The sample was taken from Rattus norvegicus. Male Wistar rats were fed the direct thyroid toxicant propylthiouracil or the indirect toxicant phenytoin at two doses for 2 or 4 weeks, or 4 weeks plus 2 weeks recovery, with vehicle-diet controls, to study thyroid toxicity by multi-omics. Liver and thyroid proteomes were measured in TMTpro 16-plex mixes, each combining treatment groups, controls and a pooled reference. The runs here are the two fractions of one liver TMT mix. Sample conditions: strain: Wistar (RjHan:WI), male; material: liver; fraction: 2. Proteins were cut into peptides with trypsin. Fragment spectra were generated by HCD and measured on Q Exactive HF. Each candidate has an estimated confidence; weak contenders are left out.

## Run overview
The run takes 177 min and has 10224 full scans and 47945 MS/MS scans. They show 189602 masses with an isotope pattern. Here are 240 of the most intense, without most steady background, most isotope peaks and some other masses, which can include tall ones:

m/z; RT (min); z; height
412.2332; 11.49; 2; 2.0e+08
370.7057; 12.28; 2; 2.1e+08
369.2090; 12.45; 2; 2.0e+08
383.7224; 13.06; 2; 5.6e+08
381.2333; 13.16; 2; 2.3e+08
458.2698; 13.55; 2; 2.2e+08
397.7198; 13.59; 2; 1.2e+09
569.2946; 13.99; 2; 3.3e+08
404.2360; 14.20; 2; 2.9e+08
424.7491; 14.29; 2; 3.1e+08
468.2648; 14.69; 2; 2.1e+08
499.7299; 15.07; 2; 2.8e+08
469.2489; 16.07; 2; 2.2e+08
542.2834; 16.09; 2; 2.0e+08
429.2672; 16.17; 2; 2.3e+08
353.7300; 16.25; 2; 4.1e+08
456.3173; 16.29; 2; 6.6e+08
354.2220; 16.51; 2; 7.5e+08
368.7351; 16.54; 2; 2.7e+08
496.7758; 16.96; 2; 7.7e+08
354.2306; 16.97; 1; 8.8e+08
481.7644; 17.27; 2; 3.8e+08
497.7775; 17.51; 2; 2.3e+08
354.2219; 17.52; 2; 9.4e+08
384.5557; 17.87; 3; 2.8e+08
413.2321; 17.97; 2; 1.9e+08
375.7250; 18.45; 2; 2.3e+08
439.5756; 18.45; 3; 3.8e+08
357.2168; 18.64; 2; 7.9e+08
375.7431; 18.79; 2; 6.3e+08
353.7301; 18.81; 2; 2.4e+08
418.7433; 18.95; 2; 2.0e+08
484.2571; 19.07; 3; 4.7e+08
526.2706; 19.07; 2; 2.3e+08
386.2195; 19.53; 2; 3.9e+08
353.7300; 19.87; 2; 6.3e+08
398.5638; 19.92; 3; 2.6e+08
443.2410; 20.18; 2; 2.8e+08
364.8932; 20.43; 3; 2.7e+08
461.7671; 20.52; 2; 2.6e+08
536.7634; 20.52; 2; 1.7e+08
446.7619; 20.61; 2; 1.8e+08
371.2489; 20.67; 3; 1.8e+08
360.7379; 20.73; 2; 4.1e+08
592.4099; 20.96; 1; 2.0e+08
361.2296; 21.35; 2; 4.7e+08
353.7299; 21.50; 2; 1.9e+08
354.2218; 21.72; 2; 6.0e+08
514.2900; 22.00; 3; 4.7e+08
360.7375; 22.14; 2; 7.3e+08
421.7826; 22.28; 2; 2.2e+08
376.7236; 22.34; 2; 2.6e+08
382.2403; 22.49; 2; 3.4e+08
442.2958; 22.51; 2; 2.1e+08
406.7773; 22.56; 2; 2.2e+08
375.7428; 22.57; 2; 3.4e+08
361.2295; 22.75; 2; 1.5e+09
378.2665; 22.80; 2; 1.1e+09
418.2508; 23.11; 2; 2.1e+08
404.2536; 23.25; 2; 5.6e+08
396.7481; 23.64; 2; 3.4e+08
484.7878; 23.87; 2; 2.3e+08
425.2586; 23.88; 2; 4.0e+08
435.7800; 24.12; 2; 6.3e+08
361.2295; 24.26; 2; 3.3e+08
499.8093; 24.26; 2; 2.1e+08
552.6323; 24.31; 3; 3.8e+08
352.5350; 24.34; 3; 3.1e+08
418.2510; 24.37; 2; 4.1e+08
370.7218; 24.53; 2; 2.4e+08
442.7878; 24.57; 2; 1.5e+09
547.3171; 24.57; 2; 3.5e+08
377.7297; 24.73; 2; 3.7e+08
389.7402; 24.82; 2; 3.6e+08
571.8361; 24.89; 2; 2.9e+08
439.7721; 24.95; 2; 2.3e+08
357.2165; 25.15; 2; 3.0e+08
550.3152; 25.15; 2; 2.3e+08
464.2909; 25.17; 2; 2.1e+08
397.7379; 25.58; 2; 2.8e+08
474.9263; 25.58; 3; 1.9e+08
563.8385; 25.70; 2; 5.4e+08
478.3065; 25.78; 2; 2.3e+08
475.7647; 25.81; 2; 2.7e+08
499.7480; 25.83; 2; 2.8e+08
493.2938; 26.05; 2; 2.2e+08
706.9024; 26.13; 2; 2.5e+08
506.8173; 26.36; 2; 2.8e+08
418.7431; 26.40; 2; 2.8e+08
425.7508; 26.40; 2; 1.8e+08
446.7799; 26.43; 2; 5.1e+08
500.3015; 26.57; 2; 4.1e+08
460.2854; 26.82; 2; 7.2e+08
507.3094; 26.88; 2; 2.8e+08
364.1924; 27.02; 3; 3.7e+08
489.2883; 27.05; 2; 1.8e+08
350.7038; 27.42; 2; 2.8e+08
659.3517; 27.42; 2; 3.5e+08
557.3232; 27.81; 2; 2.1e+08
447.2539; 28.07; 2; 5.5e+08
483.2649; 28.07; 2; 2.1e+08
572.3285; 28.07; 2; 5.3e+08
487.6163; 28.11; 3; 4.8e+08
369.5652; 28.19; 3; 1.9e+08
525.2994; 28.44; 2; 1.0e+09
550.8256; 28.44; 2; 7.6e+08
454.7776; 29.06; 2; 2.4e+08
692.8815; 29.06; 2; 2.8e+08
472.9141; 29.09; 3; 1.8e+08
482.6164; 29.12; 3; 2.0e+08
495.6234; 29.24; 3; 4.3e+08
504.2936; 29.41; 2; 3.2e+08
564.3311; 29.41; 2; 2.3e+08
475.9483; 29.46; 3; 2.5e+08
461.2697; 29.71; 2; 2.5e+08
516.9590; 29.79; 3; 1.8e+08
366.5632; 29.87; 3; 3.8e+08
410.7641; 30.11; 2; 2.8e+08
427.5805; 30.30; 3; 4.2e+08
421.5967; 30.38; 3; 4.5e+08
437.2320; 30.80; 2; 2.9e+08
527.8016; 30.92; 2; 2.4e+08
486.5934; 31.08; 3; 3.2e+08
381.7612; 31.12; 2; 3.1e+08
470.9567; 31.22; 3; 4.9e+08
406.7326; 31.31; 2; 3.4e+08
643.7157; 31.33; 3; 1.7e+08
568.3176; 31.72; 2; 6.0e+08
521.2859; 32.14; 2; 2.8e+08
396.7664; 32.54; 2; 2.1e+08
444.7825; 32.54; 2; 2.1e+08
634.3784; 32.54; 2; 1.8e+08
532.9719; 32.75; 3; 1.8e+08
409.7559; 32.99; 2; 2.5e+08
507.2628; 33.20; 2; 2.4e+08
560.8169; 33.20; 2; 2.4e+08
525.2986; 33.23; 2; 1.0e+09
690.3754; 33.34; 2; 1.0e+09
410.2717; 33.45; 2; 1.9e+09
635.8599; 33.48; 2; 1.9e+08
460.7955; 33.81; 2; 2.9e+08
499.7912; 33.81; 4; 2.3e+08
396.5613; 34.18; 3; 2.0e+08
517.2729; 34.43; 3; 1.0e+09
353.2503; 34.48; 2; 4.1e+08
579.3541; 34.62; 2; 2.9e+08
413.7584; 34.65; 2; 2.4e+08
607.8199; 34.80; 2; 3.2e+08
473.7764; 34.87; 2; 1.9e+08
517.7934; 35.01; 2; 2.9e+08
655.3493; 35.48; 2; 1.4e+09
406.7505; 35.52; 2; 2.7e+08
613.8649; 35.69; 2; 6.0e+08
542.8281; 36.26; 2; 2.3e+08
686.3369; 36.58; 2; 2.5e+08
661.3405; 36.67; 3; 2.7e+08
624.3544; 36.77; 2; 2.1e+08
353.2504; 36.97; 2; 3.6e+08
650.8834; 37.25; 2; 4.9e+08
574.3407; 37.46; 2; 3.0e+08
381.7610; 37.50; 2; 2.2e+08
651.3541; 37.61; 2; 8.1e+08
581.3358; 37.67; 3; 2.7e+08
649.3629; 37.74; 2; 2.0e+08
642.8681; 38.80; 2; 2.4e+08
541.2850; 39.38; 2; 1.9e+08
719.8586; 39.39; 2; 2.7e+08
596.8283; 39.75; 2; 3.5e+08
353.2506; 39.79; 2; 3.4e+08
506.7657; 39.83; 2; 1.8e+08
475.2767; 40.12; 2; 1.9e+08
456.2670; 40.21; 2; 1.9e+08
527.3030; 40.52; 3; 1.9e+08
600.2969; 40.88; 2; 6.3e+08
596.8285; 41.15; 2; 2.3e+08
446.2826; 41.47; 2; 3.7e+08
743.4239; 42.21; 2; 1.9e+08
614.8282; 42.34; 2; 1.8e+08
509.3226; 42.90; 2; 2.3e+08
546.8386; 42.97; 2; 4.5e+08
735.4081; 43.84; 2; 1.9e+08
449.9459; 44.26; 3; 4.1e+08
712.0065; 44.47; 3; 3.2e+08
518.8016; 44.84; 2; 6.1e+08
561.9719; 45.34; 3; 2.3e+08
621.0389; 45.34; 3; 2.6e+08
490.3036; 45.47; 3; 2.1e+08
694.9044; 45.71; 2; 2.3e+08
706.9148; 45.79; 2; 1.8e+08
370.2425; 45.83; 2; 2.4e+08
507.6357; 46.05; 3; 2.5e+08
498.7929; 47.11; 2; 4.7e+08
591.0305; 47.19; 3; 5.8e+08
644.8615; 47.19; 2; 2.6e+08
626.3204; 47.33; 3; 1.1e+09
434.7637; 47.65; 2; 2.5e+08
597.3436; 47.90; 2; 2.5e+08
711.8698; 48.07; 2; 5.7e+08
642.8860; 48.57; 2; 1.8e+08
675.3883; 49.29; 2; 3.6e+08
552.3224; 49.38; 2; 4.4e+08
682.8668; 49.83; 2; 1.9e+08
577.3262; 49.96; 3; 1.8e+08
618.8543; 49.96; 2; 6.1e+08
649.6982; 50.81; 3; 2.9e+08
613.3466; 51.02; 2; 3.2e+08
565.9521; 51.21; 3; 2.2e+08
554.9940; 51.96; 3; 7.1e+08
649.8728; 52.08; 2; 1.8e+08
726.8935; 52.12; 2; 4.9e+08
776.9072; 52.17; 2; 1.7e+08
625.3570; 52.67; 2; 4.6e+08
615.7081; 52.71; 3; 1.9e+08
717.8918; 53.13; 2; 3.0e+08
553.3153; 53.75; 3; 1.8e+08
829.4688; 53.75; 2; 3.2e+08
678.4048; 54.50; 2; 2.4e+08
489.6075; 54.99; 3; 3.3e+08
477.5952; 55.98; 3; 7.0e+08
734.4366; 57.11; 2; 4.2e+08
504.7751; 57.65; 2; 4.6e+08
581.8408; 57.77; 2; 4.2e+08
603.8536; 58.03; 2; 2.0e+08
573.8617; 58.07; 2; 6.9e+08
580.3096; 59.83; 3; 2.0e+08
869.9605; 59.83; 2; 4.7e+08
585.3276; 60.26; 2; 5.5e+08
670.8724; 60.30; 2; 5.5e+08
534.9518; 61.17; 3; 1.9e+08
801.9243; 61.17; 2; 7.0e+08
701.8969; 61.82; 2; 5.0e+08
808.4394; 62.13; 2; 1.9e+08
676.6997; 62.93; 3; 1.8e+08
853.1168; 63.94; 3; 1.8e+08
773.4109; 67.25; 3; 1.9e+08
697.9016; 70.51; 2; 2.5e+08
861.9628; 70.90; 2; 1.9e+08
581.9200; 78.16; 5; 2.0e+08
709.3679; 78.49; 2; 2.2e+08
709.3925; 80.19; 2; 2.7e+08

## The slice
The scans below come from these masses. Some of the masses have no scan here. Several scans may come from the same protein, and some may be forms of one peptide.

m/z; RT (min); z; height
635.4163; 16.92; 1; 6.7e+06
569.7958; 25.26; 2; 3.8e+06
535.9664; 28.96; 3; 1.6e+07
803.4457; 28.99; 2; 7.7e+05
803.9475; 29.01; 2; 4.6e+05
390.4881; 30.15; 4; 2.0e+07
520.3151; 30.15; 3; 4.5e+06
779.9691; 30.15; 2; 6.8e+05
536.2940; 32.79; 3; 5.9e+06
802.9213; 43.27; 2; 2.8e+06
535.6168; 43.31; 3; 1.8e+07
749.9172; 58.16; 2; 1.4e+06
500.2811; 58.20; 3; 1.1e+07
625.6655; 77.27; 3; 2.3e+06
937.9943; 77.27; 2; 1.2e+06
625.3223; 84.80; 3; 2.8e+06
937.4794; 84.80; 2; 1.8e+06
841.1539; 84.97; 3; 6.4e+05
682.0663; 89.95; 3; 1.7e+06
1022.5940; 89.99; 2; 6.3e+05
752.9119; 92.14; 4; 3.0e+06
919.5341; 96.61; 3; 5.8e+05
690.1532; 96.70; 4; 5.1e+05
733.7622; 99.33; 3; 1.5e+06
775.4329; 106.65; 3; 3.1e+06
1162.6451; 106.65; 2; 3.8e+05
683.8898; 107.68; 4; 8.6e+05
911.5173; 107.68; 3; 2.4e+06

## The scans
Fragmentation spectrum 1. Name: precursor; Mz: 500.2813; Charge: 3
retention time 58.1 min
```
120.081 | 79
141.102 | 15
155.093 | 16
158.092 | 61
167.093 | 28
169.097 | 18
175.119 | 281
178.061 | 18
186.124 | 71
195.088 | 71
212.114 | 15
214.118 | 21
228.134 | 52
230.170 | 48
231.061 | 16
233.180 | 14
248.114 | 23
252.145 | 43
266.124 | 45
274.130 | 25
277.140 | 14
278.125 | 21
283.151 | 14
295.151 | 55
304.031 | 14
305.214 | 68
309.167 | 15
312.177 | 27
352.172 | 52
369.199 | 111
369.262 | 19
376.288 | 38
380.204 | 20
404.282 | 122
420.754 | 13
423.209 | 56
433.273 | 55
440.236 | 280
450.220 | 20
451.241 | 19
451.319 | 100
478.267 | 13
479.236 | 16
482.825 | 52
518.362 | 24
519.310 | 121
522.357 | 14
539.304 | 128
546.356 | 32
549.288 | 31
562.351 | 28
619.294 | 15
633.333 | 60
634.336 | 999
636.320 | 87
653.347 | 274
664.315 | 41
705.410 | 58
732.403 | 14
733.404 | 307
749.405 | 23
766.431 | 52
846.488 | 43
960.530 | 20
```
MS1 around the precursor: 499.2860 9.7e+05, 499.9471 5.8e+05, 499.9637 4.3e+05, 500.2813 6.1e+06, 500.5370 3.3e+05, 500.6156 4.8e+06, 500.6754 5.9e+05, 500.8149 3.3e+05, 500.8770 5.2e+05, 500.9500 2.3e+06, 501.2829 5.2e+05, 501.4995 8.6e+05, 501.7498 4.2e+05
Annotated peaks:
y1-NH3	158.092
internal GH-CO	167.093
y1	175.119
internal NV-CO	186.124
internal GH	195.088
internal NV	214.118
internal IN	228.134
internal DD	231.061
internal AGH	266.124
y2-NH3	295.151
tag ion	305.214
y2	312.177
y3-NH3	352.172
y3	369.199
a1	376.288
b1	404.282
y4-NH3	423.209
y4	440.236
b2	519.310
y5	539.304
b3	634.336
y6-NH3	636.320
y6	653.347
a4	705.410
b4	733.404
y7-NH3	749.405
y7	766.431
b5	846.488
b6	960.530
Candidate: [TMTpro]-VDDVINVAGHR
Probability: 0.99
From: Acyl-CoA synthetase short-chain family member 3, mitochondrial (Acss3, A0A0G2K047)

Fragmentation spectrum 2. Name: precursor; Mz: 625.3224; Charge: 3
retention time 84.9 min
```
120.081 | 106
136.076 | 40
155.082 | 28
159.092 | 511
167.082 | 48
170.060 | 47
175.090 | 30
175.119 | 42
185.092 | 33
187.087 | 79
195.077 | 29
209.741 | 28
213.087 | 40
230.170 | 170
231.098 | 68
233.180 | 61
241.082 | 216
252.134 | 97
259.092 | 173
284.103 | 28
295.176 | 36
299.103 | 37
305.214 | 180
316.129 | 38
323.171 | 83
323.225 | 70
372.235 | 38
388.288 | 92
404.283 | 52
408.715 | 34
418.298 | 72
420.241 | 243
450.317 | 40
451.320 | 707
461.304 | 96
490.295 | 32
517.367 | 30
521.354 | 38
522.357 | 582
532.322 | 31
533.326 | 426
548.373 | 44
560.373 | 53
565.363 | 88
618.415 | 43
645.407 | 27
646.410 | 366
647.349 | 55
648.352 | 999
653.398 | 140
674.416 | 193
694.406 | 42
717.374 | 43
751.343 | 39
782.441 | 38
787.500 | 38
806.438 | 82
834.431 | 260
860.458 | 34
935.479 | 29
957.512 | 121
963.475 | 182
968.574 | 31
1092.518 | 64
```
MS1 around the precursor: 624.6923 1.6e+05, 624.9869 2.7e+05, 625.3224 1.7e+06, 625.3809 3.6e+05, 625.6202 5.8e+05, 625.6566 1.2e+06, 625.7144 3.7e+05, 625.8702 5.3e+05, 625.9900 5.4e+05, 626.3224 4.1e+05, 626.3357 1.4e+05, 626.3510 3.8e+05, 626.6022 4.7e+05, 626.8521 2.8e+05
Annotated peaks:
imm. W	159.092
internal EE-CO	231.098
internal EE-H2O	241.082
internal EE	259.092
tag ion	305.214
internal WE	316.129
b1	420.241
y1	451.320
y2	522.357
b2	533.326
b3	648.352
y3	653.398
y4	782.441
a4	806.438
b4	834.431
a5	935.479
b5	963.475
b6	1092.518
Candidate: [TMTpro]-DLDWEEEMAK[TMTpro]
Probability: 0.99
From: Acyl-CoA synthetase short-chain family member 3, mitochondrial (Acss3, A0A0G2K047)

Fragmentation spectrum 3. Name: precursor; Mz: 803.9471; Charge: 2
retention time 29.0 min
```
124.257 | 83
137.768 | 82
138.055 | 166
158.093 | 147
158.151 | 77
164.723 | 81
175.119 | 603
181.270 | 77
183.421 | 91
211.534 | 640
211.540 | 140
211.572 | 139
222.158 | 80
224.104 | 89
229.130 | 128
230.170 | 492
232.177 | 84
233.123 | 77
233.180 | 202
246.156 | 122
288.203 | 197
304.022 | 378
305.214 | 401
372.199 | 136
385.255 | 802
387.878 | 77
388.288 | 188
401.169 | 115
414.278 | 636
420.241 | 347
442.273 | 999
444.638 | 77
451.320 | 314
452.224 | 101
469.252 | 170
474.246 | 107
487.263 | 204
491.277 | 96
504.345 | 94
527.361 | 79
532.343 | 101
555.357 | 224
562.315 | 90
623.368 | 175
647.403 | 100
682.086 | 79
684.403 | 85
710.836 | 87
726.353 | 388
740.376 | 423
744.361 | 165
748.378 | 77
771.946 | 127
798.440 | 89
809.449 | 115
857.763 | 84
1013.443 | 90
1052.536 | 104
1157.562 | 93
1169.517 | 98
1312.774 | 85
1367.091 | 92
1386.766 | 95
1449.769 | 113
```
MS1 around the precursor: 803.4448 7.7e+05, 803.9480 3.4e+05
Annotated peaks:
tag ion	305.214
a1	414.278
b1	442.273
y1	451.320
a2	527.361
b2	555.357
y3	623.368
b3	684.403
b4	798.440
Candidate: [TMTpro]-HIENGQGDK[TMTpro] at M+1
Probability: 0.98
From: Acyl-CoA synthetase short-chain family member 3, mitochondrial (Acss3, A0A0G2K047)

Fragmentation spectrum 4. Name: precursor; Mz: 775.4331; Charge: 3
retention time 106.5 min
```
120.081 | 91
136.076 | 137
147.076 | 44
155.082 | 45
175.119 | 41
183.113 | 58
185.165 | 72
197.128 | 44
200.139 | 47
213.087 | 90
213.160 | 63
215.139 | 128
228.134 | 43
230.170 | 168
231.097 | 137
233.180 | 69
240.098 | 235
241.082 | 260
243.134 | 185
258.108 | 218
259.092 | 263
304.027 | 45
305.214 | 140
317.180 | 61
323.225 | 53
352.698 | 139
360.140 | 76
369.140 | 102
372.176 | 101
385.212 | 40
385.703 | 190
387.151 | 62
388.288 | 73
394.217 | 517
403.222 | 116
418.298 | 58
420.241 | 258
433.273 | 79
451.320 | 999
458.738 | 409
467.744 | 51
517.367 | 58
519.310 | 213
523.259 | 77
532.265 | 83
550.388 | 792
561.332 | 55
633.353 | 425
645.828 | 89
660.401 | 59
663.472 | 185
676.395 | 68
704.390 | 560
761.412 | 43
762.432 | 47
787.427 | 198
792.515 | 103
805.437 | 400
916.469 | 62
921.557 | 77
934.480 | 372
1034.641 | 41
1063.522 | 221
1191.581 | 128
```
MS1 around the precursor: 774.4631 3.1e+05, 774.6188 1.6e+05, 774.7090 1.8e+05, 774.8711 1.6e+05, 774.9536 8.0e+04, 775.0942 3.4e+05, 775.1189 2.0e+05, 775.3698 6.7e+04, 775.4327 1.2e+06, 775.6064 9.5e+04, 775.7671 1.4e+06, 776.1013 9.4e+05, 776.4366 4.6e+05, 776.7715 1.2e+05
Annotated peaks:
internal VL-CO	185.165
internal QV-CO	200.139
internal TE-H2O	213.087
internal VL	213.160
internal LE-CO	215.139
internal QV	228.134
internal TE	231.097
internal EQ-H2O	240.098
internal EE-H2O	241.082
internal LE	243.134
internal EQ	258.108
internal EE	259.092
tag ion	305.214
internal TEE	360.140
internal EEQ-H2O	369.140
internal LEE	372.176
internal EEQ	387.151
b1	420.241
y1	451.320
b2	519.310
y2	550.388
b3	633.353
y3	663.472
a4	676.395
b4	704.390
b5-H2O	787.427
y4	792.515
b5	805.437
b6-H2O	916.469
y5	921.557
b6	934.480
y6	1034.641
b7	1063.522
b8	1191.581
Candidate: [TMTpro]-DVNATEEQVLEEIVK[TMTpro]
Probability: 0.99
From: Acyl-CoA synthetase short-chain family member 3, mitochondrial (Acss3, A0A0G2K047)

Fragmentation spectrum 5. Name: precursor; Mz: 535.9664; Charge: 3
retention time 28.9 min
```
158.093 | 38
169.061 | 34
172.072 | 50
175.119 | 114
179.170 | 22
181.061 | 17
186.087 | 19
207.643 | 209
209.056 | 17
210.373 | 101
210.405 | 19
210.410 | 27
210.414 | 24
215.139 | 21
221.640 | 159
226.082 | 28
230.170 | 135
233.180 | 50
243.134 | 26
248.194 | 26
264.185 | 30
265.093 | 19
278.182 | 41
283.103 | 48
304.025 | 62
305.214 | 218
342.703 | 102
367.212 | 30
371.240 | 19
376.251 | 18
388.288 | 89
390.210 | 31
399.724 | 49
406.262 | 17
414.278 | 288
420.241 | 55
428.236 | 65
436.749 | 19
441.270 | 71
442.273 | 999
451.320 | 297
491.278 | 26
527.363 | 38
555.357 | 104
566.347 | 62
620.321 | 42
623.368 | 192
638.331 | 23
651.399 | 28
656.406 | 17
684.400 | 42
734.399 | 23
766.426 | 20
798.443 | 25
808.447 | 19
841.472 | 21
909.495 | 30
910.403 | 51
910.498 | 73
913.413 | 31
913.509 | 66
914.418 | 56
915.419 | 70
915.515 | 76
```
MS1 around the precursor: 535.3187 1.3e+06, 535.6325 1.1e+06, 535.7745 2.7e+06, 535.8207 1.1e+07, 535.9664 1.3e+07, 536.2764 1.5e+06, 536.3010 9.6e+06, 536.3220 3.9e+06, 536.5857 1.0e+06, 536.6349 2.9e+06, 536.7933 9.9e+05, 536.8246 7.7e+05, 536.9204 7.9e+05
Annotated peaks:
internal GQ-CO	158.093
internal NG	172.072
internal GQ	186.087
internal IE-CO	215.139
b1^2+	221.640
internal IE	243.134
b2^2+	278.182
tag ion	305.214
b3^2+	342.703
y4-H2O^2+	367.212
b4^2+	399.724
a1	414.278
b5^2+	428.236
b1	442.273
y1	451.320
a2	527.363
b2	555.357
y2	566.347
y3	623.368
a3	656.406
b3	684.400
y4-NH3	734.399
b4	798.443
y5	808.447
Candidate: [TMTpro]-HIENGQGDK[TMTpro]
Probability: 0.99
From: Acyl-CoA synthetase short-chain family member 3, mitochondrial (Acss3, A0A0G2K047)

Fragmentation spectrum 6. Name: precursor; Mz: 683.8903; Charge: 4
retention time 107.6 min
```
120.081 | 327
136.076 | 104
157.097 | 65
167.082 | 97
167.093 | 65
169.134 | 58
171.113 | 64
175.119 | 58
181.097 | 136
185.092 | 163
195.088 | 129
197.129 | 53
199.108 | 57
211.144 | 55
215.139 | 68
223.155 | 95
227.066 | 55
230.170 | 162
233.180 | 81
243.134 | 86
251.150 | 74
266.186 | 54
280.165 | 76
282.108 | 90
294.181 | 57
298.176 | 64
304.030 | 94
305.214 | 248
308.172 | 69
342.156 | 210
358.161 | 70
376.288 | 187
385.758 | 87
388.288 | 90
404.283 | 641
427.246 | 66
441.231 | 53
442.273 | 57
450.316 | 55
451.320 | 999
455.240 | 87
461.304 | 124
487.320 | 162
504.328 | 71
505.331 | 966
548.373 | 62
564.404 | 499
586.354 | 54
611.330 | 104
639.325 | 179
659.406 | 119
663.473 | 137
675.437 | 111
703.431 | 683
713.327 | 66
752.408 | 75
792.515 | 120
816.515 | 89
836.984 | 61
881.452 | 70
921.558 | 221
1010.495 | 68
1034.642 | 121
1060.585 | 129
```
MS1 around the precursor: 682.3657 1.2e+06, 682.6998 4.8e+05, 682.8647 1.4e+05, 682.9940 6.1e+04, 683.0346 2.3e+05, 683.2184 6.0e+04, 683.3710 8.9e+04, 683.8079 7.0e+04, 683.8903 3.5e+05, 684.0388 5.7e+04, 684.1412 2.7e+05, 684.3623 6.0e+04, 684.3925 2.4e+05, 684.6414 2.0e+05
Annotated peaks:
imm. F	120.081
internal PS-CO	157.097
internal PS-H2O	167.082
internal GH-CO	167.093
internal TP-CO	171.113
internal TP-H2O	181.097
internal PS	185.092
internal GH	195.088
internal TI-H2O	197.129
internal TP	199.108
internal TI	215.139
internal HI-CO	223.155
internal IE	243.134
internal HI	251.150
internal PSI-H2O	280.165
internal PSI	298.176
tag ion	305.214
internal GHI	308.172
internal FGH	342.156
internal IED	358.161
a1	376.288
b1	404.283
y1	451.320
internal IFGH	455.240
b2-H2O	487.320
b2	505.331
y2	564.404
y7^2+	586.354
internal PSIFGH	639.325
y3	663.473
a4	675.437
b4	703.431
y4	792.515
b5	816.515
y12^2+	836.984
y5	921.558
y6	1034.642
b7	1060.585
Candidate: [TMTpro]-VTPTIEDPSIFGHIEEVLK[TMTpro]
Probability: 0.99
From: Acyl-CoA synthetase short-chain family member 3, mitochondrial (Acss3, A0A0G2K047)

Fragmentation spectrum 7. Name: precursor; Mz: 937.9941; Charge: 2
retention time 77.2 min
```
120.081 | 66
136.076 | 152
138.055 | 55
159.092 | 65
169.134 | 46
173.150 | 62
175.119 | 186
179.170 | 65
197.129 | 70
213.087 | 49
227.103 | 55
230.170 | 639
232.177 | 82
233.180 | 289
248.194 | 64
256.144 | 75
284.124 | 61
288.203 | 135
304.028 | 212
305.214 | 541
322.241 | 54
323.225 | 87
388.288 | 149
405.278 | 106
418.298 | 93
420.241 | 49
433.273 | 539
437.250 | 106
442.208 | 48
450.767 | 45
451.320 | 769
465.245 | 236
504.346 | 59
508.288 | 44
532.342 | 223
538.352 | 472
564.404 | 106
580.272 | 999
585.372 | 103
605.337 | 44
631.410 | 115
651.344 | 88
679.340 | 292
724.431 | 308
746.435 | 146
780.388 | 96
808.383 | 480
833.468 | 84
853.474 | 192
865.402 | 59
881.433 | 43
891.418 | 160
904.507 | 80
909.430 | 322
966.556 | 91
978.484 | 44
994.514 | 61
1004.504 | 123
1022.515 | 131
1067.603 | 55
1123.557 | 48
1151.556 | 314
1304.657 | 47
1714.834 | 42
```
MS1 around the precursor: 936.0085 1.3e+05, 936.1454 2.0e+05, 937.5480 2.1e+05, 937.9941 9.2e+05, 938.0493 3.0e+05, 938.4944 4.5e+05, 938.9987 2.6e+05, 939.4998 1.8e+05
Annotated peaks:
imm. W	159.092
tag ion	305.214
a1	437.250
y1	451.320
b1	465.245
y2	538.352
b2	580.272
a3	651.344
b3	679.340
y3	724.431
a4	780.388
b4	808.383
y4	853.474
a5	881.433
b5-H2O	891.418
b5	909.430
y5	966.556
a6	994.514
b6-H2O	1004.504
b6	1022.515
y6	1067.603
a7	1123.557
b7	1151.556
Candidate: [TMTpro]-C[Carbamidomethyl]DVETLEWSK[TMTpro]
Probability: 0.99
From: Acyl-CoA synthetase short-chain family member 3, mitochondrial (Acss3, A0A0G2K047)

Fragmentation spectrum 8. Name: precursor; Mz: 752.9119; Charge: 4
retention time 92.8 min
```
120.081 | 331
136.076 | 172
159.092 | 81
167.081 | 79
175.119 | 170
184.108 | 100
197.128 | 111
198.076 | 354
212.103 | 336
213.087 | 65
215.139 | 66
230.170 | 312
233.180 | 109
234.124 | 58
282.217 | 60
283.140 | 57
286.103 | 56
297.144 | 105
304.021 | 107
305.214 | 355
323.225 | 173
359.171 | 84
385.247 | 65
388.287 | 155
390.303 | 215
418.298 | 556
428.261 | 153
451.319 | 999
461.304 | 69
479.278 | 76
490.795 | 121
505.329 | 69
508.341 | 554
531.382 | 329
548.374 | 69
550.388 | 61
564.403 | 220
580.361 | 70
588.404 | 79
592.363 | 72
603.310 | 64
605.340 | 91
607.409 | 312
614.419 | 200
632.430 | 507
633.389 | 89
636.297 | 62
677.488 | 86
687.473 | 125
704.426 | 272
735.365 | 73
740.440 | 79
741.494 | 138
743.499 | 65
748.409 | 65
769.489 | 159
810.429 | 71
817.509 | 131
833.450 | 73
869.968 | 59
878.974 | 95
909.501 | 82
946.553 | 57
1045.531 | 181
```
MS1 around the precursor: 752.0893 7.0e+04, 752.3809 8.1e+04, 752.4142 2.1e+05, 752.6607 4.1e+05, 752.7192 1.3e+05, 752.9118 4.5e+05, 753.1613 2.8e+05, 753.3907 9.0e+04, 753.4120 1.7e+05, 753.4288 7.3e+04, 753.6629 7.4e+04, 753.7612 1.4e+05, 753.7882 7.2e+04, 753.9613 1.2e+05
Annotated peaks:
tag ion	305.214
a1	390.303
b1	418.298
y1	451.319
b2	505.329
y2	508.341
a3	548.374
y3	607.409
b4	633.389
b5	704.426
p-H2O^4+	748.409
b6	817.509
b15-H2O^2+	869.968
b15^2+	878.974
b7	946.553
Candidate: [TMTpro]-ISAGAIEESVLSHGTVTDC[Carbamidomethyl]AVVGK[TMTpro]
Probability: 0.90
From: Acyl-CoA synthetase short-chain family member 3, mitochondrial (Acss3, A0A0G2K047)

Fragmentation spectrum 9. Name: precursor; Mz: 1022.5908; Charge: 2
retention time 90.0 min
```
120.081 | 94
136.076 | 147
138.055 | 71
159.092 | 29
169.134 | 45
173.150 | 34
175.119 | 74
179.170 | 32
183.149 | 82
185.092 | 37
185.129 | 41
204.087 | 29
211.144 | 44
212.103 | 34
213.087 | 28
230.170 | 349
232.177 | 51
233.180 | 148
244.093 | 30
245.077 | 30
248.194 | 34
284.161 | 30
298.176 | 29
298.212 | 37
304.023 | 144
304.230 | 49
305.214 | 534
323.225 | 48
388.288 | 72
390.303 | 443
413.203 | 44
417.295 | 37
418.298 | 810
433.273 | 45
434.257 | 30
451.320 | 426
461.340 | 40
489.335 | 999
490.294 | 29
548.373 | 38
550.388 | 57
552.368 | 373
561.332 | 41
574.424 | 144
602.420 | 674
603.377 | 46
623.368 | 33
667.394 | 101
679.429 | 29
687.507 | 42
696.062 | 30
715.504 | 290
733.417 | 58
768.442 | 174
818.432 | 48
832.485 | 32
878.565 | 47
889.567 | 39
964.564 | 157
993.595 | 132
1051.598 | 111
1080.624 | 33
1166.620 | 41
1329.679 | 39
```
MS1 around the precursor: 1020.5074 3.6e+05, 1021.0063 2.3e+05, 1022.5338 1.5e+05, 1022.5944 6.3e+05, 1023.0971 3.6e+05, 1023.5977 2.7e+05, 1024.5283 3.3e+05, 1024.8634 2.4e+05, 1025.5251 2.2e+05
Annotated peaks:
imm. Y	136.076
internal SP	185.092
internal AI	185.129
internal SPV	284.161
internal PVT	298.176
internal AII	298.212
tag ion	305.214
a1	390.303
internal PVTD	413.203
b1	418.298
y1	451.320
a2	461.340
b2	489.335
y2	552.368
a3	574.424
b3	602.420
y3	667.394
a4	687.507
b4	715.504
y4	768.442
b5	878.565
y6	964.564
b6	993.595
y7	1051.598
b7	1080.624
y8	1166.620
y9	1329.679
Candidate: [TMTpro]-IAIIYDSPVTDTK[TMTpro]
Probability: 0.99
From: Acyl-CoA synthetase short-chain family member 3, mitochondrial (Acss3, A0A0G2K047)

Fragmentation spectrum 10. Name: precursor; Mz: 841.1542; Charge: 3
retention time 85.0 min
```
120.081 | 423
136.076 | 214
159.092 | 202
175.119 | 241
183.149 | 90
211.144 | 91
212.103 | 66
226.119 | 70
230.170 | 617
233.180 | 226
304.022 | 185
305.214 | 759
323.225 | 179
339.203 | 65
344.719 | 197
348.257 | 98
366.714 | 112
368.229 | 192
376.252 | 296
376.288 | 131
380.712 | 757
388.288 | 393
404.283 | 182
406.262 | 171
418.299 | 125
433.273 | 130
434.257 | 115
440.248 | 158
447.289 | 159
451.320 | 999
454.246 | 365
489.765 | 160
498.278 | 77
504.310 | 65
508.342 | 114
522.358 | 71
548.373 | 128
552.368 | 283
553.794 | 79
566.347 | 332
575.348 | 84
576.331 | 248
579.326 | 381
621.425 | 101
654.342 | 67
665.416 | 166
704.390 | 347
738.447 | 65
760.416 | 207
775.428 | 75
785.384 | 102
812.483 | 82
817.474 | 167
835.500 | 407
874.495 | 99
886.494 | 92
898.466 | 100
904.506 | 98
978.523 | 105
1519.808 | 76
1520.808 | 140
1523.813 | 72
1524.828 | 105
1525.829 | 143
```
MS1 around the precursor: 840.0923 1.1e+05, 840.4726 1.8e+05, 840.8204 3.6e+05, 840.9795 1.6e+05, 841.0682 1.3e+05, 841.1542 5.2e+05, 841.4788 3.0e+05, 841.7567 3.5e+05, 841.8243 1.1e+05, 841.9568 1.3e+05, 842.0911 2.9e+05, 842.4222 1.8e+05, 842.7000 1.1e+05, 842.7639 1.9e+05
Annotated peaks:
imm. Y	136.076
imm. W	159.092
tag ion	305.214
a1	348.257
b1	376.252
b2	447.289
y1	451.320
y2	552.368
b3	576.331
b4	704.390
y3	738.447
b5	817.474
y4	835.500
b6-H2O	886.494
b6	904.506
Candidate: [TMTpro]-AAEQISWYK[TMTpro]PWTK[TMTpro] at M+1
Probability: 0.99
From: Acyl-CoA synthetase short-chain family member 3, mitochondrial (Acss3, A0A0G2K047)

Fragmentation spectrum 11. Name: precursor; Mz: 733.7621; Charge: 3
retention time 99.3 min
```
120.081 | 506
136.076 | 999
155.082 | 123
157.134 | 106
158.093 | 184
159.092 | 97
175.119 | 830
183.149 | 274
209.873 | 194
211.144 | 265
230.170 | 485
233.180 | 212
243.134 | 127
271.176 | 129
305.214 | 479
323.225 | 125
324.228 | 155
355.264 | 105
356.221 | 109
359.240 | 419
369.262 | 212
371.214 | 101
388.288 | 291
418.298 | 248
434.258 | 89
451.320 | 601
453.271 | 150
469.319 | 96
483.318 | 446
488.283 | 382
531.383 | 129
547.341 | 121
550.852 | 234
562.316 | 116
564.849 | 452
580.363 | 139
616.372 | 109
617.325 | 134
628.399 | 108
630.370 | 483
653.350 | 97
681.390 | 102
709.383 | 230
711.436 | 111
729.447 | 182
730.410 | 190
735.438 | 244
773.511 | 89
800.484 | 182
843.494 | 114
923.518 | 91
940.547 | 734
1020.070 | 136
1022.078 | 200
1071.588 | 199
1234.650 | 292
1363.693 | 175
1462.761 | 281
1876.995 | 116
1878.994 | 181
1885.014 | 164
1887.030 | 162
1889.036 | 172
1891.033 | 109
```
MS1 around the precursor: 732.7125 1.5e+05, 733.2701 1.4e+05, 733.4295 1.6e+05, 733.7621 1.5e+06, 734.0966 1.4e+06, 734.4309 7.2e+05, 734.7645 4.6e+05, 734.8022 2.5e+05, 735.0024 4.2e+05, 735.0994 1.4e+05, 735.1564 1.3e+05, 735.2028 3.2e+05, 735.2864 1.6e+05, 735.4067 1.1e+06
Annotated peaks:
imm. Y	136.076
y1-NH3	158.093
y1	175.119
internal PL-CO	183.149
internal PL	211.144
internal LE	243.134
y2-NH3	271.176
tag ion	305.214
internal PLL	324.228
internal LLE	356.221
y3	359.240
b1^2+	369.262
internal PLLE	453.271
b3^2+	483.318
y4	488.283
b4^2+	564.849
y5	617.325
b5^2+	630.370
internal PLLEEA	653.350
y6	730.410
b7^2+	735.438
y7	843.494
y8-NH3	923.518
y8	940.547
y9	1071.588
y10	1234.650
y11	1363.693
y12	1462.761
Candidate: [TMTpro]-K[TMTpro]VEYMPLLEEALR
Probability: 0.99
From: Acyl-CoA synthetase short-chain family member 3, mitochondrial (Acss3, A0A0G2K047)

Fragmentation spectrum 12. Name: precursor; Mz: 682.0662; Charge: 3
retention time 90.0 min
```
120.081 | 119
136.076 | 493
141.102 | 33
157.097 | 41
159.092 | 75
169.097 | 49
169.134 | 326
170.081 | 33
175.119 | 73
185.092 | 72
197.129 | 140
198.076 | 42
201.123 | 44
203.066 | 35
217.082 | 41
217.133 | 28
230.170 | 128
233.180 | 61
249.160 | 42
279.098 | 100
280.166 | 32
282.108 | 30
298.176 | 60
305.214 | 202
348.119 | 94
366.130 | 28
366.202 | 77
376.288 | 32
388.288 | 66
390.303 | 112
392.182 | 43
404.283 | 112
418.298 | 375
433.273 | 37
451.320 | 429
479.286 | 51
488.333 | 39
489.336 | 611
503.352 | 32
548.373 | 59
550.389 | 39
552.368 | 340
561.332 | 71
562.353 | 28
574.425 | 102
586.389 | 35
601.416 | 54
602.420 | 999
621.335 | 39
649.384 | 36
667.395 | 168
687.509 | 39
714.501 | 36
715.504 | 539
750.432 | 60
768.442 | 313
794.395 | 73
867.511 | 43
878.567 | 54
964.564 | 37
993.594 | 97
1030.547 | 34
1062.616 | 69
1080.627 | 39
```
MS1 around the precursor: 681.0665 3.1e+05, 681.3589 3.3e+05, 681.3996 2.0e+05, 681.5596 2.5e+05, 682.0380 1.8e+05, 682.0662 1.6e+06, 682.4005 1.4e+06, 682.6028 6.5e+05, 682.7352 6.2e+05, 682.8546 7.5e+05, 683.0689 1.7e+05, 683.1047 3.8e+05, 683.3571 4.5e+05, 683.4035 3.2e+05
Same neutral mass as scan 9, in a different charge state and at about the same time. Shared peaks include scan 9's b5, b6, b7, y1, y2, y3, y4 and y6.
Annotated peaks:
imm. Y	136.076
internal SP-CO	157.097
internal PV-CO	169.134
internal SP	185.092
internal PV	197.129
internal VT	201.123
internal DS	203.066
internal TD	217.082
internal YD	279.098
internal PVT-H2O	280.166
internal PVT	298.176
tag ion	305.214
internal YDS-H2O	348.119
internal YDS	366.130
a1	390.303
internal IYD	392.182
b1	418.298
y1	451.320
b2	489.336
y2	552.368
a3	574.425
b3	602.420
y3-H2O	649.384
y3	667.395
a4	687.509
b4	715.504
y4-H2O	750.432
y4	768.442
y5	867.511
b5	878.567
y6	964.564
b6	993.594
b7-H2O	1062.616
b7	1080.627
Candidate: [TMTpro]-IAIIYDSPVTDTK[TMTpro]
Probability: 0.99
From: Acyl-CoA synthetase short-chain family member 3, mitochondrial (Acss3, A0A0G2K047)

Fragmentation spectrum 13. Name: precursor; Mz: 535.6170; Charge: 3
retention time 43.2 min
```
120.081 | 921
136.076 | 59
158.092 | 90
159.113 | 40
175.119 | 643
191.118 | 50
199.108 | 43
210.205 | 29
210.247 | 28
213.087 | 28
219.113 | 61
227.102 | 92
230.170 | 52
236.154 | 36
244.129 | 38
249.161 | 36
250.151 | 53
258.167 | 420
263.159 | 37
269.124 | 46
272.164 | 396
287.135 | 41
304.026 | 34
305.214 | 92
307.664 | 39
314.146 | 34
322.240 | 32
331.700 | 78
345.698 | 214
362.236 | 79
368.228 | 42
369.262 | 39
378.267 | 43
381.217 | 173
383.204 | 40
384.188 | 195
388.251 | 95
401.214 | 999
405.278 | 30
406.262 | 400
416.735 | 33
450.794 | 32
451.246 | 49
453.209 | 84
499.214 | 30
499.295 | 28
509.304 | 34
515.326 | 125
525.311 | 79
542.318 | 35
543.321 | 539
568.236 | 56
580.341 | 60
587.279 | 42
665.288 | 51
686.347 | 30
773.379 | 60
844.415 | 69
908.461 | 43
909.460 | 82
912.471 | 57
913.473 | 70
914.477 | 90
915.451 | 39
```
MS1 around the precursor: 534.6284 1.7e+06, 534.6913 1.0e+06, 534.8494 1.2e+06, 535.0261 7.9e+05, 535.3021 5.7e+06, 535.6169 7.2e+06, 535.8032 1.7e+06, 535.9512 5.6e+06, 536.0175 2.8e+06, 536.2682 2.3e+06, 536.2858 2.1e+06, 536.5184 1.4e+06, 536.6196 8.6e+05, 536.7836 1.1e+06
Annotated peaks:
imm. F	120.081
y1-NH3	158.092
y1	175.119
internal FA-CO	191.118
internal PE-CO	199.108
internal DP	213.087
internal FA	219.113
internal PE	227.102
b2-H2O^2+	263.159
b2^2+	272.164
y2-NH3	287.135
tag ion	305.214
b3^2+	345.698
a1	378.267
b4^2+	381.217
y3-H2O	383.204
y3-NH3	384.188
y3	401.214
b1	406.262
b5^2+	416.735
b6-H2O^2+	451.246
y4-NH3	499.214
a2	515.326
b2-H2O	525.311
b2	543.321
y5	587.279
y6	686.347
y7	773.379
y8	844.415
y9	915.451
Candidate: [TMTpro]-THFAASVADPER
Probability: 0.99
From: Acyl-CoA synthetase short-chain family member 3, mitochondrial (Acss3, A0A0G2K047)

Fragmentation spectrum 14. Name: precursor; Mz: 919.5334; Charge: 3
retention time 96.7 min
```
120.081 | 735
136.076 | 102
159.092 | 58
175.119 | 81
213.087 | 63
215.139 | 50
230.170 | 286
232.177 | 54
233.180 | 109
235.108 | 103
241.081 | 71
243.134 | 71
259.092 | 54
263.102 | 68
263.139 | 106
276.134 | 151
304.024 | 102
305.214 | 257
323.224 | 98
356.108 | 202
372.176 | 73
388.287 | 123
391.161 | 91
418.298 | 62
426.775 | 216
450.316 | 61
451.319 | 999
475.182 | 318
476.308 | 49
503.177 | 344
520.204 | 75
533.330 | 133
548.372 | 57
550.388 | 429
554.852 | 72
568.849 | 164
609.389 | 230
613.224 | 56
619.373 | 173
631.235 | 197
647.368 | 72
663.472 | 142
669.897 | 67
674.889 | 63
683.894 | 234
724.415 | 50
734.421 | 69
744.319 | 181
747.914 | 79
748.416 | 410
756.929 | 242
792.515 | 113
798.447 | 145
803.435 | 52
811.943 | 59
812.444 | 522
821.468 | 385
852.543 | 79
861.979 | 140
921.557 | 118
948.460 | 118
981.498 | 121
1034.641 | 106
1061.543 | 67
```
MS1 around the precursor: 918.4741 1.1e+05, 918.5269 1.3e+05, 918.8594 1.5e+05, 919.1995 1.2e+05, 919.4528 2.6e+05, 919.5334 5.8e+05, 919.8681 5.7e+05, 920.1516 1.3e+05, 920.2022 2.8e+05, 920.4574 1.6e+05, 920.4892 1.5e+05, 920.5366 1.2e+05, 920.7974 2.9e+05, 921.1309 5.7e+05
Against scan 4, this peptide measures about 432.30 Da heavier. Recurring here: that scan's y1, y2, y3, y4, y5 and y6. Shifted by that mass: scan 4's b1 to 852.543 (b2 here).
Annotated peaks:
tag ion	305.214
internal LEE	372.176
b2^2+	426.775
y1	451.319
b3^2+	476.308
b4^2+	533.330
y2	550.388
b5^2+	568.849
b6^2+	619.373
y3	663.472
b7-H2O^2+	674.889
b7^2+	683.894
b8^2+	748.416
y4	792.515
b9-H2O^2+	803.435
b9^2+	812.444
b2	852.543
b10^2+	861.979
y5	921.557
y6	1034.641
Candidate: [TMTpro]-K[TMTpro]DVNATEEQVLEEIVK[TMTpro]
Probability: 0.99
From: Acyl-CoA synthetase short-chain family member 3, mitochondrial (Acss3, A0A0G2K047)

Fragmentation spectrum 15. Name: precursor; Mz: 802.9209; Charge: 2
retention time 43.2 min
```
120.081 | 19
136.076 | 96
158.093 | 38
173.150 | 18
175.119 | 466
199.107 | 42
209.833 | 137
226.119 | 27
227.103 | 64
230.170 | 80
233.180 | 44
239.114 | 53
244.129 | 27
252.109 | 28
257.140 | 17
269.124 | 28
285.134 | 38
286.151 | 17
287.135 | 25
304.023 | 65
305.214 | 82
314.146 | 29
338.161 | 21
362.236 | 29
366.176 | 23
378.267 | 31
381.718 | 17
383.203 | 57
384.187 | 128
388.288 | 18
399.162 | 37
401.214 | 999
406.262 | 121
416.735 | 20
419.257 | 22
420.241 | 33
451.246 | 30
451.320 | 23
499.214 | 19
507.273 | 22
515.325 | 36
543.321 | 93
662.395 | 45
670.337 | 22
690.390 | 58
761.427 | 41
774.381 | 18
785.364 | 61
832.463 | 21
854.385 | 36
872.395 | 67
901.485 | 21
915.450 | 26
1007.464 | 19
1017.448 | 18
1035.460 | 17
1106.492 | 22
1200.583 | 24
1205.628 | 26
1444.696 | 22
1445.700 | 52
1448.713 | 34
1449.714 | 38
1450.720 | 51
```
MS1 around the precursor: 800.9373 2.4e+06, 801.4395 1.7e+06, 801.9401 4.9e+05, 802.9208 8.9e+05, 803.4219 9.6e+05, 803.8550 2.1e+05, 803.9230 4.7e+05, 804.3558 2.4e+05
The same neutral mass as scan 13, in a different charge state and at about the same time. Shared peaks include that scan's b1, b2, y1, y3 and y9.
Annotated peaks:
imm. F	120.081
y1-NH3	158.093
y1	175.119
internal PE-CO	199.107
internal PE	227.103
internal HF-CO	257.140
internal HF	285.134
y2-H2O	286.151
y2-NH3	287.135
tag ion	305.214
a1	378.267
y3-H2O	383.203
y3-NH3	384.187
y3	401.214
b1	406.262
b6-H2O^2+	451.246
y4-NH3	499.214
a2	515.325
b2	543.321
a3	662.395
b3	690.390
b4	761.427
b5	832.463
b6-H2O	901.485
y9	915.450
Candidate: [TMTpro]-THFAASVADPER
Probability: 0.99
From: Acyl-CoA synthetase short-chain family member 3, mitochondrial (Acss3, A0A0G2K047)

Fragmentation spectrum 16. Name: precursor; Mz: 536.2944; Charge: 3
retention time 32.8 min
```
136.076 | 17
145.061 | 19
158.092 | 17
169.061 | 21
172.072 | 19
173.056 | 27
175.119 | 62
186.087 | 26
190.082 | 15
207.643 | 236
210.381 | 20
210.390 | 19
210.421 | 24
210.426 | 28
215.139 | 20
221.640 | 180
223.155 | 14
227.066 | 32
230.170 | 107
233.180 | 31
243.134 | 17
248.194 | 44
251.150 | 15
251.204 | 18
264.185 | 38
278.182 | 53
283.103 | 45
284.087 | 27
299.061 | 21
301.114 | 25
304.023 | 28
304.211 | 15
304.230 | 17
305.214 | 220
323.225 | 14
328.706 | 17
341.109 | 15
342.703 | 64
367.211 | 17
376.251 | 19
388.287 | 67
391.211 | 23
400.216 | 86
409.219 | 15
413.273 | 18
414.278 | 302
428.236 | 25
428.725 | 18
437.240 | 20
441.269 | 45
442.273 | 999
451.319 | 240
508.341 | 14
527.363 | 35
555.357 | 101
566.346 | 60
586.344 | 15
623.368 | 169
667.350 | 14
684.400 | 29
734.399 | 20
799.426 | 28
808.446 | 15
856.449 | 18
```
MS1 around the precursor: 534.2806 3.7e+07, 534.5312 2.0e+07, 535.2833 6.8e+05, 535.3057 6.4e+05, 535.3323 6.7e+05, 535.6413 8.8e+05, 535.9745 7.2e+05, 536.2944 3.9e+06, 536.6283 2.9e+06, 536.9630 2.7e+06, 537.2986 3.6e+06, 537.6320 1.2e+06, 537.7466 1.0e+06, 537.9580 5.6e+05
Relative to scan 5, this peptide measures about 0.98 Da heavier. Recurring here: scan 5's b2, b2^2+, b3, b3^2+, y1, y2, y3 and y5. Moved by the same mass, divided by the ion's charge: scan 5's b4 to 799.426, b4^2+ to 400.216, b5^2+ to 428.725.
Annotated peaks:
internal N[Deamidated]G-CO	145.061
internal GQ-CO	158.092
internal N[Deamidated]G	173.056
internal GQ	186.087
internal IE-CO	215.139
b1^2+	221.640
internal IE	243.134
b2^2+	278.182
internal N[Deamidated]GQ	301.114
tag ion	305.214
b3^2+	342.703
y4-H2O^2+	367.211
b4-H2O^2+	391.211
b4^2+	400.216
a1	414.278
b5^2+	428.725
b1	442.273
y1	451.319
a2	527.363
b2	555.357
y2	566.346
y3	623.368
b3	684.400
y4-NH3	734.399
b4	799.426
y5	808.446
b5	856.449
Candidate: [TMTpro]-HIEN[Deamidated]GQGDK[TMTpro]
Probability: 0.99
From: Acyl-CoA synthetase short-chain family member 3, mitochondrial (Acss3, A0A0G2K047)

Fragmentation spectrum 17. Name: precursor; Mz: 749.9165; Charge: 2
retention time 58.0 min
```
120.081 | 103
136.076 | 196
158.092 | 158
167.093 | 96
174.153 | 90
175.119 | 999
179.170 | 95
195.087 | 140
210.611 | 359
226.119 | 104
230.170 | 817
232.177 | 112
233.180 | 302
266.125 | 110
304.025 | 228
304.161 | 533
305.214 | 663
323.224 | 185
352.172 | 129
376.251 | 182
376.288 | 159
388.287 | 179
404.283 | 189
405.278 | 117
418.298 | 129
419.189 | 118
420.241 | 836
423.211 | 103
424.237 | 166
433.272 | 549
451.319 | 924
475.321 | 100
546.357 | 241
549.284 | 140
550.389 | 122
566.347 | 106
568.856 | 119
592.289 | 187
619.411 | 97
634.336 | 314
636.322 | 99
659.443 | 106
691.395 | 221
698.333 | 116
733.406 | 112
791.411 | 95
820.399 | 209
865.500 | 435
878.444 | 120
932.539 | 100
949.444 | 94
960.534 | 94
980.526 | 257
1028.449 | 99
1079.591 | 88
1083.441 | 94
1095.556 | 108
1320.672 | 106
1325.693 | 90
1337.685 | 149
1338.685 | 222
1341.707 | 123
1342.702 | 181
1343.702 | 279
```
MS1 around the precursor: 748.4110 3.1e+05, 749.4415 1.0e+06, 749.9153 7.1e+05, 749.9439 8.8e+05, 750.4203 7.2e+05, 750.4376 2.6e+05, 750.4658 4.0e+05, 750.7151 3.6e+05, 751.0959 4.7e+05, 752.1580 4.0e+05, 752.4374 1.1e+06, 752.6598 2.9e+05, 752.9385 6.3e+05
The same neutral mass as scan 1, in a different charge state and at about the same time. Shared peaks include that scan's b1, b3, b4, b6 and y1.
Annotated peaks:
y1-NH3	158.092
y1	175.119
internal AGH	266.125
tag ion	305.214
y3-NH3	352.172
a1	376.288
b1	404.283
y4-NH3	423.211
b3	634.336
y6-NH3	636.322
b4	733.406
y8	865.500
a6	932.539
b6	960.534
y9	980.526
y10	1095.556
Candidate: [TMTpro]-VDDVINVAGHR
Probability: 0.99
From: Acyl-CoA synthetase short-chain family member 3, mitochondrial (Acss3, A0A0G2K047)

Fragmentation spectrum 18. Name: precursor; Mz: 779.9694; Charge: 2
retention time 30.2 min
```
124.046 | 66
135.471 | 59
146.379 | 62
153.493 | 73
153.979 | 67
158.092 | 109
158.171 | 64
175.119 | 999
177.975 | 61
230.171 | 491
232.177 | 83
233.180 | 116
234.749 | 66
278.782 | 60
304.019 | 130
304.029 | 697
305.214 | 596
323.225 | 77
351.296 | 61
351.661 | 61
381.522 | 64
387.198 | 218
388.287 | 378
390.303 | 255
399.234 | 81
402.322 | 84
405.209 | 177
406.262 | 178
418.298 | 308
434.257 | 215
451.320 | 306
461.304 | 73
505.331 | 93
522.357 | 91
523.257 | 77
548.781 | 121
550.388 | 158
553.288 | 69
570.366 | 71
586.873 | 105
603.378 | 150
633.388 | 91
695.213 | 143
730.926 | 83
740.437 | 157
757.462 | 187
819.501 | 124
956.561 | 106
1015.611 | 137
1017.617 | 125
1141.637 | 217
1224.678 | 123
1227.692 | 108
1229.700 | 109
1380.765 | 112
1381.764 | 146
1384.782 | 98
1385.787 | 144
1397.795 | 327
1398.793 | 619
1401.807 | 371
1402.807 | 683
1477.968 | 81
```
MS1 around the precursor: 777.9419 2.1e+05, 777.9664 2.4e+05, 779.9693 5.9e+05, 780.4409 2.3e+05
Annotated peaks:
y1-NH3	158.092
y1	175.119
tag ion	305.214
y3	387.198
a1	390.303
b1	418.298
b5^2+	586.873
b3	603.378
b4	740.437
y4	819.501
y5	956.561
y7	1141.637
Candidate: [TMTpro]-IGQHK[TMTpro]PDR
Probability: 0.95
From: Acyl-CoA synthetase short-chain family member 3, mitochondrial (Acss3, A0A0G2K047)

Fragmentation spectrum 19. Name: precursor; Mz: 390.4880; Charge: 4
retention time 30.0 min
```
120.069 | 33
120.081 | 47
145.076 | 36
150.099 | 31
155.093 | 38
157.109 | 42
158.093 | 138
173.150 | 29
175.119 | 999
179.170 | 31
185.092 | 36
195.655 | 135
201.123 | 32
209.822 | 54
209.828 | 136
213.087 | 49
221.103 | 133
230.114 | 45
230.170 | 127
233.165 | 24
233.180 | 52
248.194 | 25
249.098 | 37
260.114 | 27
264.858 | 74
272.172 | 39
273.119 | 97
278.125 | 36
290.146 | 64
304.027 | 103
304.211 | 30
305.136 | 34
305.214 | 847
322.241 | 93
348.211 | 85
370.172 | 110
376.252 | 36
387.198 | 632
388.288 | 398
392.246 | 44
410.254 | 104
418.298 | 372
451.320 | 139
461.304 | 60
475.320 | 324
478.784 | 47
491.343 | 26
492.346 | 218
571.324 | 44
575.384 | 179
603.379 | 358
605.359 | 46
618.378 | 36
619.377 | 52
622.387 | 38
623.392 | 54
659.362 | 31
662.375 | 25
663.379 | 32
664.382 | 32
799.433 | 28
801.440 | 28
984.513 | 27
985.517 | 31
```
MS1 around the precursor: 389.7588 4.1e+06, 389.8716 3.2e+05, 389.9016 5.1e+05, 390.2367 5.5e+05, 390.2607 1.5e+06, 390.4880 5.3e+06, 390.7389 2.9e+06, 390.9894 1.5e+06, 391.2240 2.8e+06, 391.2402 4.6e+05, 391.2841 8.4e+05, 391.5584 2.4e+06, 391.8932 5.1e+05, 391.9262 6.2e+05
The same neutral mass as scan 18, at another charge and at about the same time. The peaks in common include scan 18's b1, b3, y1 and y3.
Annotated peaks:
y1-H2O	157.109
y1-NH3	158.093
y1	175.119
internal PD-CO	185.092
internal PD	213.087
y2-NH3	273.119
y2	290.146
tag ion	305.214
y3-NH3	370.172
y3	387.198
y4^2+	410.254
b1	418.298
b2	475.320
y5^2+	478.784
y7^2+	571.324
a3	575.384
b3	603.379
Candidate: [TMTpro]-IGQHK[TMTpro]PDR
Probability: 0.99
From: Acyl-CoA synthetase short-chain family member 3, mitochondrial (Acss3, A0A0G2K047)

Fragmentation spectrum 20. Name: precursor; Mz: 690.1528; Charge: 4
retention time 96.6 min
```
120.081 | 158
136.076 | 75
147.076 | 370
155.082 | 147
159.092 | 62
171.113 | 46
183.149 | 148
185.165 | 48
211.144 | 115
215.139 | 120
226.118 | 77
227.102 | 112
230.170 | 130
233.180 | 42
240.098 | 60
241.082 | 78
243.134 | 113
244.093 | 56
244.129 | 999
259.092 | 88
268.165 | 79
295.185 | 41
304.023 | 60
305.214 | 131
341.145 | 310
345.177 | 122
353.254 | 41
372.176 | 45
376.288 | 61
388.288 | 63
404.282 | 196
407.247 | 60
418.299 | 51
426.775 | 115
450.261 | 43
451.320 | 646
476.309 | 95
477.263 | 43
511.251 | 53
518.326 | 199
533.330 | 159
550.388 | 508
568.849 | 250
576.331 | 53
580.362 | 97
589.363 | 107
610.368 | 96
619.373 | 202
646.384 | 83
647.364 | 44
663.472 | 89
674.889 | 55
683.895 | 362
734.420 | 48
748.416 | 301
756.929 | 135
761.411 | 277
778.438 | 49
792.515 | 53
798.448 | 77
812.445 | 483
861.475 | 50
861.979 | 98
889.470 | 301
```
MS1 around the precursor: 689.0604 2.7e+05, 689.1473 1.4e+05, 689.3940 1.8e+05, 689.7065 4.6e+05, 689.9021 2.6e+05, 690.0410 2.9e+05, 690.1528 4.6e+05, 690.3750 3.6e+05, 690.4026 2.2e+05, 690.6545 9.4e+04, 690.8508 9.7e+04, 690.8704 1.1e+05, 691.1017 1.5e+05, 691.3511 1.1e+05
Annotated peaks:
tag ion	305.214
internal LEE	372.176
b2^2+	426.775
y1	451.320
b3^2+	476.309
b4^2+	533.330
y2	550.388
b5^2+	568.849
b6-H2O^2+	610.368
b6^2+	619.373
y3	663.472
b7-H2O^2+	674.889
b7^2+	683.895
b8^2+	748.416
y4	792.515
b9^2+	812.445
b10^2+	861.979
Candidate: [TMTpro]-K[TMTpro]DVNATEEQVLEEIVK[TMTpro] at M+1
Probability: 0.99
From: Acyl-CoA synthetase short-chain family member 3, mitochondrial (Acss3, A0A0G2K047)

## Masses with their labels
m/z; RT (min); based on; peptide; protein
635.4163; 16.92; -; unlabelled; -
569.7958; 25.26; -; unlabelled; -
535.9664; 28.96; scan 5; [TMTpro]-HIENGQGDK[TMTpro]; Acss3
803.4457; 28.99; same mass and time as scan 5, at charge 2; [TMTpro]-HIENGQGDK[TMTpro]; Acss3
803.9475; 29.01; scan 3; [TMTpro]-HIENGQGDK[TMTpro] at M+1; Acss3
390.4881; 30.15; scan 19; [TMTpro]-IGQHK[TMTpro]PDR; Acss3
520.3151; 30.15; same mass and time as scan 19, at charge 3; [TMTpro]-IGQHK[TMTpro]PDR; Acss3
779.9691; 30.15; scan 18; [TMTpro]-IGQHK[TMTpro]PDR; Acss3
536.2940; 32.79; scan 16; [TMTpro]-HIEN[Deamidated]GQGDK[TMTpro]; Acss3
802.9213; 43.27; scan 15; [TMTpro]-THFAASVADPER; Acss3
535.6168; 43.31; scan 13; [TMTpro]-THFAASVADPER; Acss3
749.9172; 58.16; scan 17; [TMTpro]-VDDVINVAGHR; Acss3
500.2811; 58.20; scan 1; [TMTpro]-VDDVINVAGHR; Acss3
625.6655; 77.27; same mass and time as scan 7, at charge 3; [TMTpro]-C[Carbamidomethyl]DVETLEWSK[TMTpro]; Acss3
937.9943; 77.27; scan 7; [TMTpro]-C[Carbamidomethyl]DVETLEWSK[TMTpro]; Acss3
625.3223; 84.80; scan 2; [TMTpro]-DLDWEEEMAK[TMTpro]; Acss3
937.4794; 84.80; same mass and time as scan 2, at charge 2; [TMTpro]-DLDWEEEMAK[TMTpro]; Acss3
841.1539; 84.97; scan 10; [TMTpro]-AAEQISWYK[TMTpro]PWTK[TMTpro] at M+1; Acss3
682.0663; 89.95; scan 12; [TMTpro]-IAIIYDSPVTDTK[TMTpro]; Acss3
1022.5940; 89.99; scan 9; [TMTpro]-IAIIYDSPVTDTK[TMTpro]; Acss3
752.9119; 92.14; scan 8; [TMTpro]-ISAGAIEESVLSHGTVTDC[Carbamidomethyl]AVVGK[TMTpro]; Acss3
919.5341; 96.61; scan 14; [TMTpro]-K[TMTpro]DVNATEEQVLEEIVK[TMTpro]; Acss3
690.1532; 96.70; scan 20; [TMTpro]-K[TMTpro]DVNATEEQVLEEIVK[TMTpro] at M+1; Acss3
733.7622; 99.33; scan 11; [TMTpro]-K[TMTpro]VEYMPLLEEALR; Acss3
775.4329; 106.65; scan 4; [TMTpro]-DVNATEEQVLEEIVK[TMTpro]; Acss3
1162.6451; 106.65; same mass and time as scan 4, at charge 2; [TMTpro]-DVNATEEQVLEEIVK[TMTpro]; Acss3
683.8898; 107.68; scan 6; [TMTpro]-VTPTIEDPSIFGHIEEVLK[TMTpro]; Acss3
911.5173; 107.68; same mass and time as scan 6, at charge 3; [TMTpro]-VTPTIEDPSIFGHIEEVLK[TMTpro]; Acss3

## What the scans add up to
- Scans 1, 2, 3, 4, 5, 6, 7, 8, 9, 10, 11, 12, 13, 14, 15, 16, 17, 18, 19 and 20: 13 peptides of Acyl-CoA synthetase short-chain family member 3, mitochondrial (Acss3, A0A0G2K047). These scans cover residues 60-71, 76-88, 116-137, 227-247, 266-275, 424-433, 551-585, 602-617 and 662-680 of its 683 residues.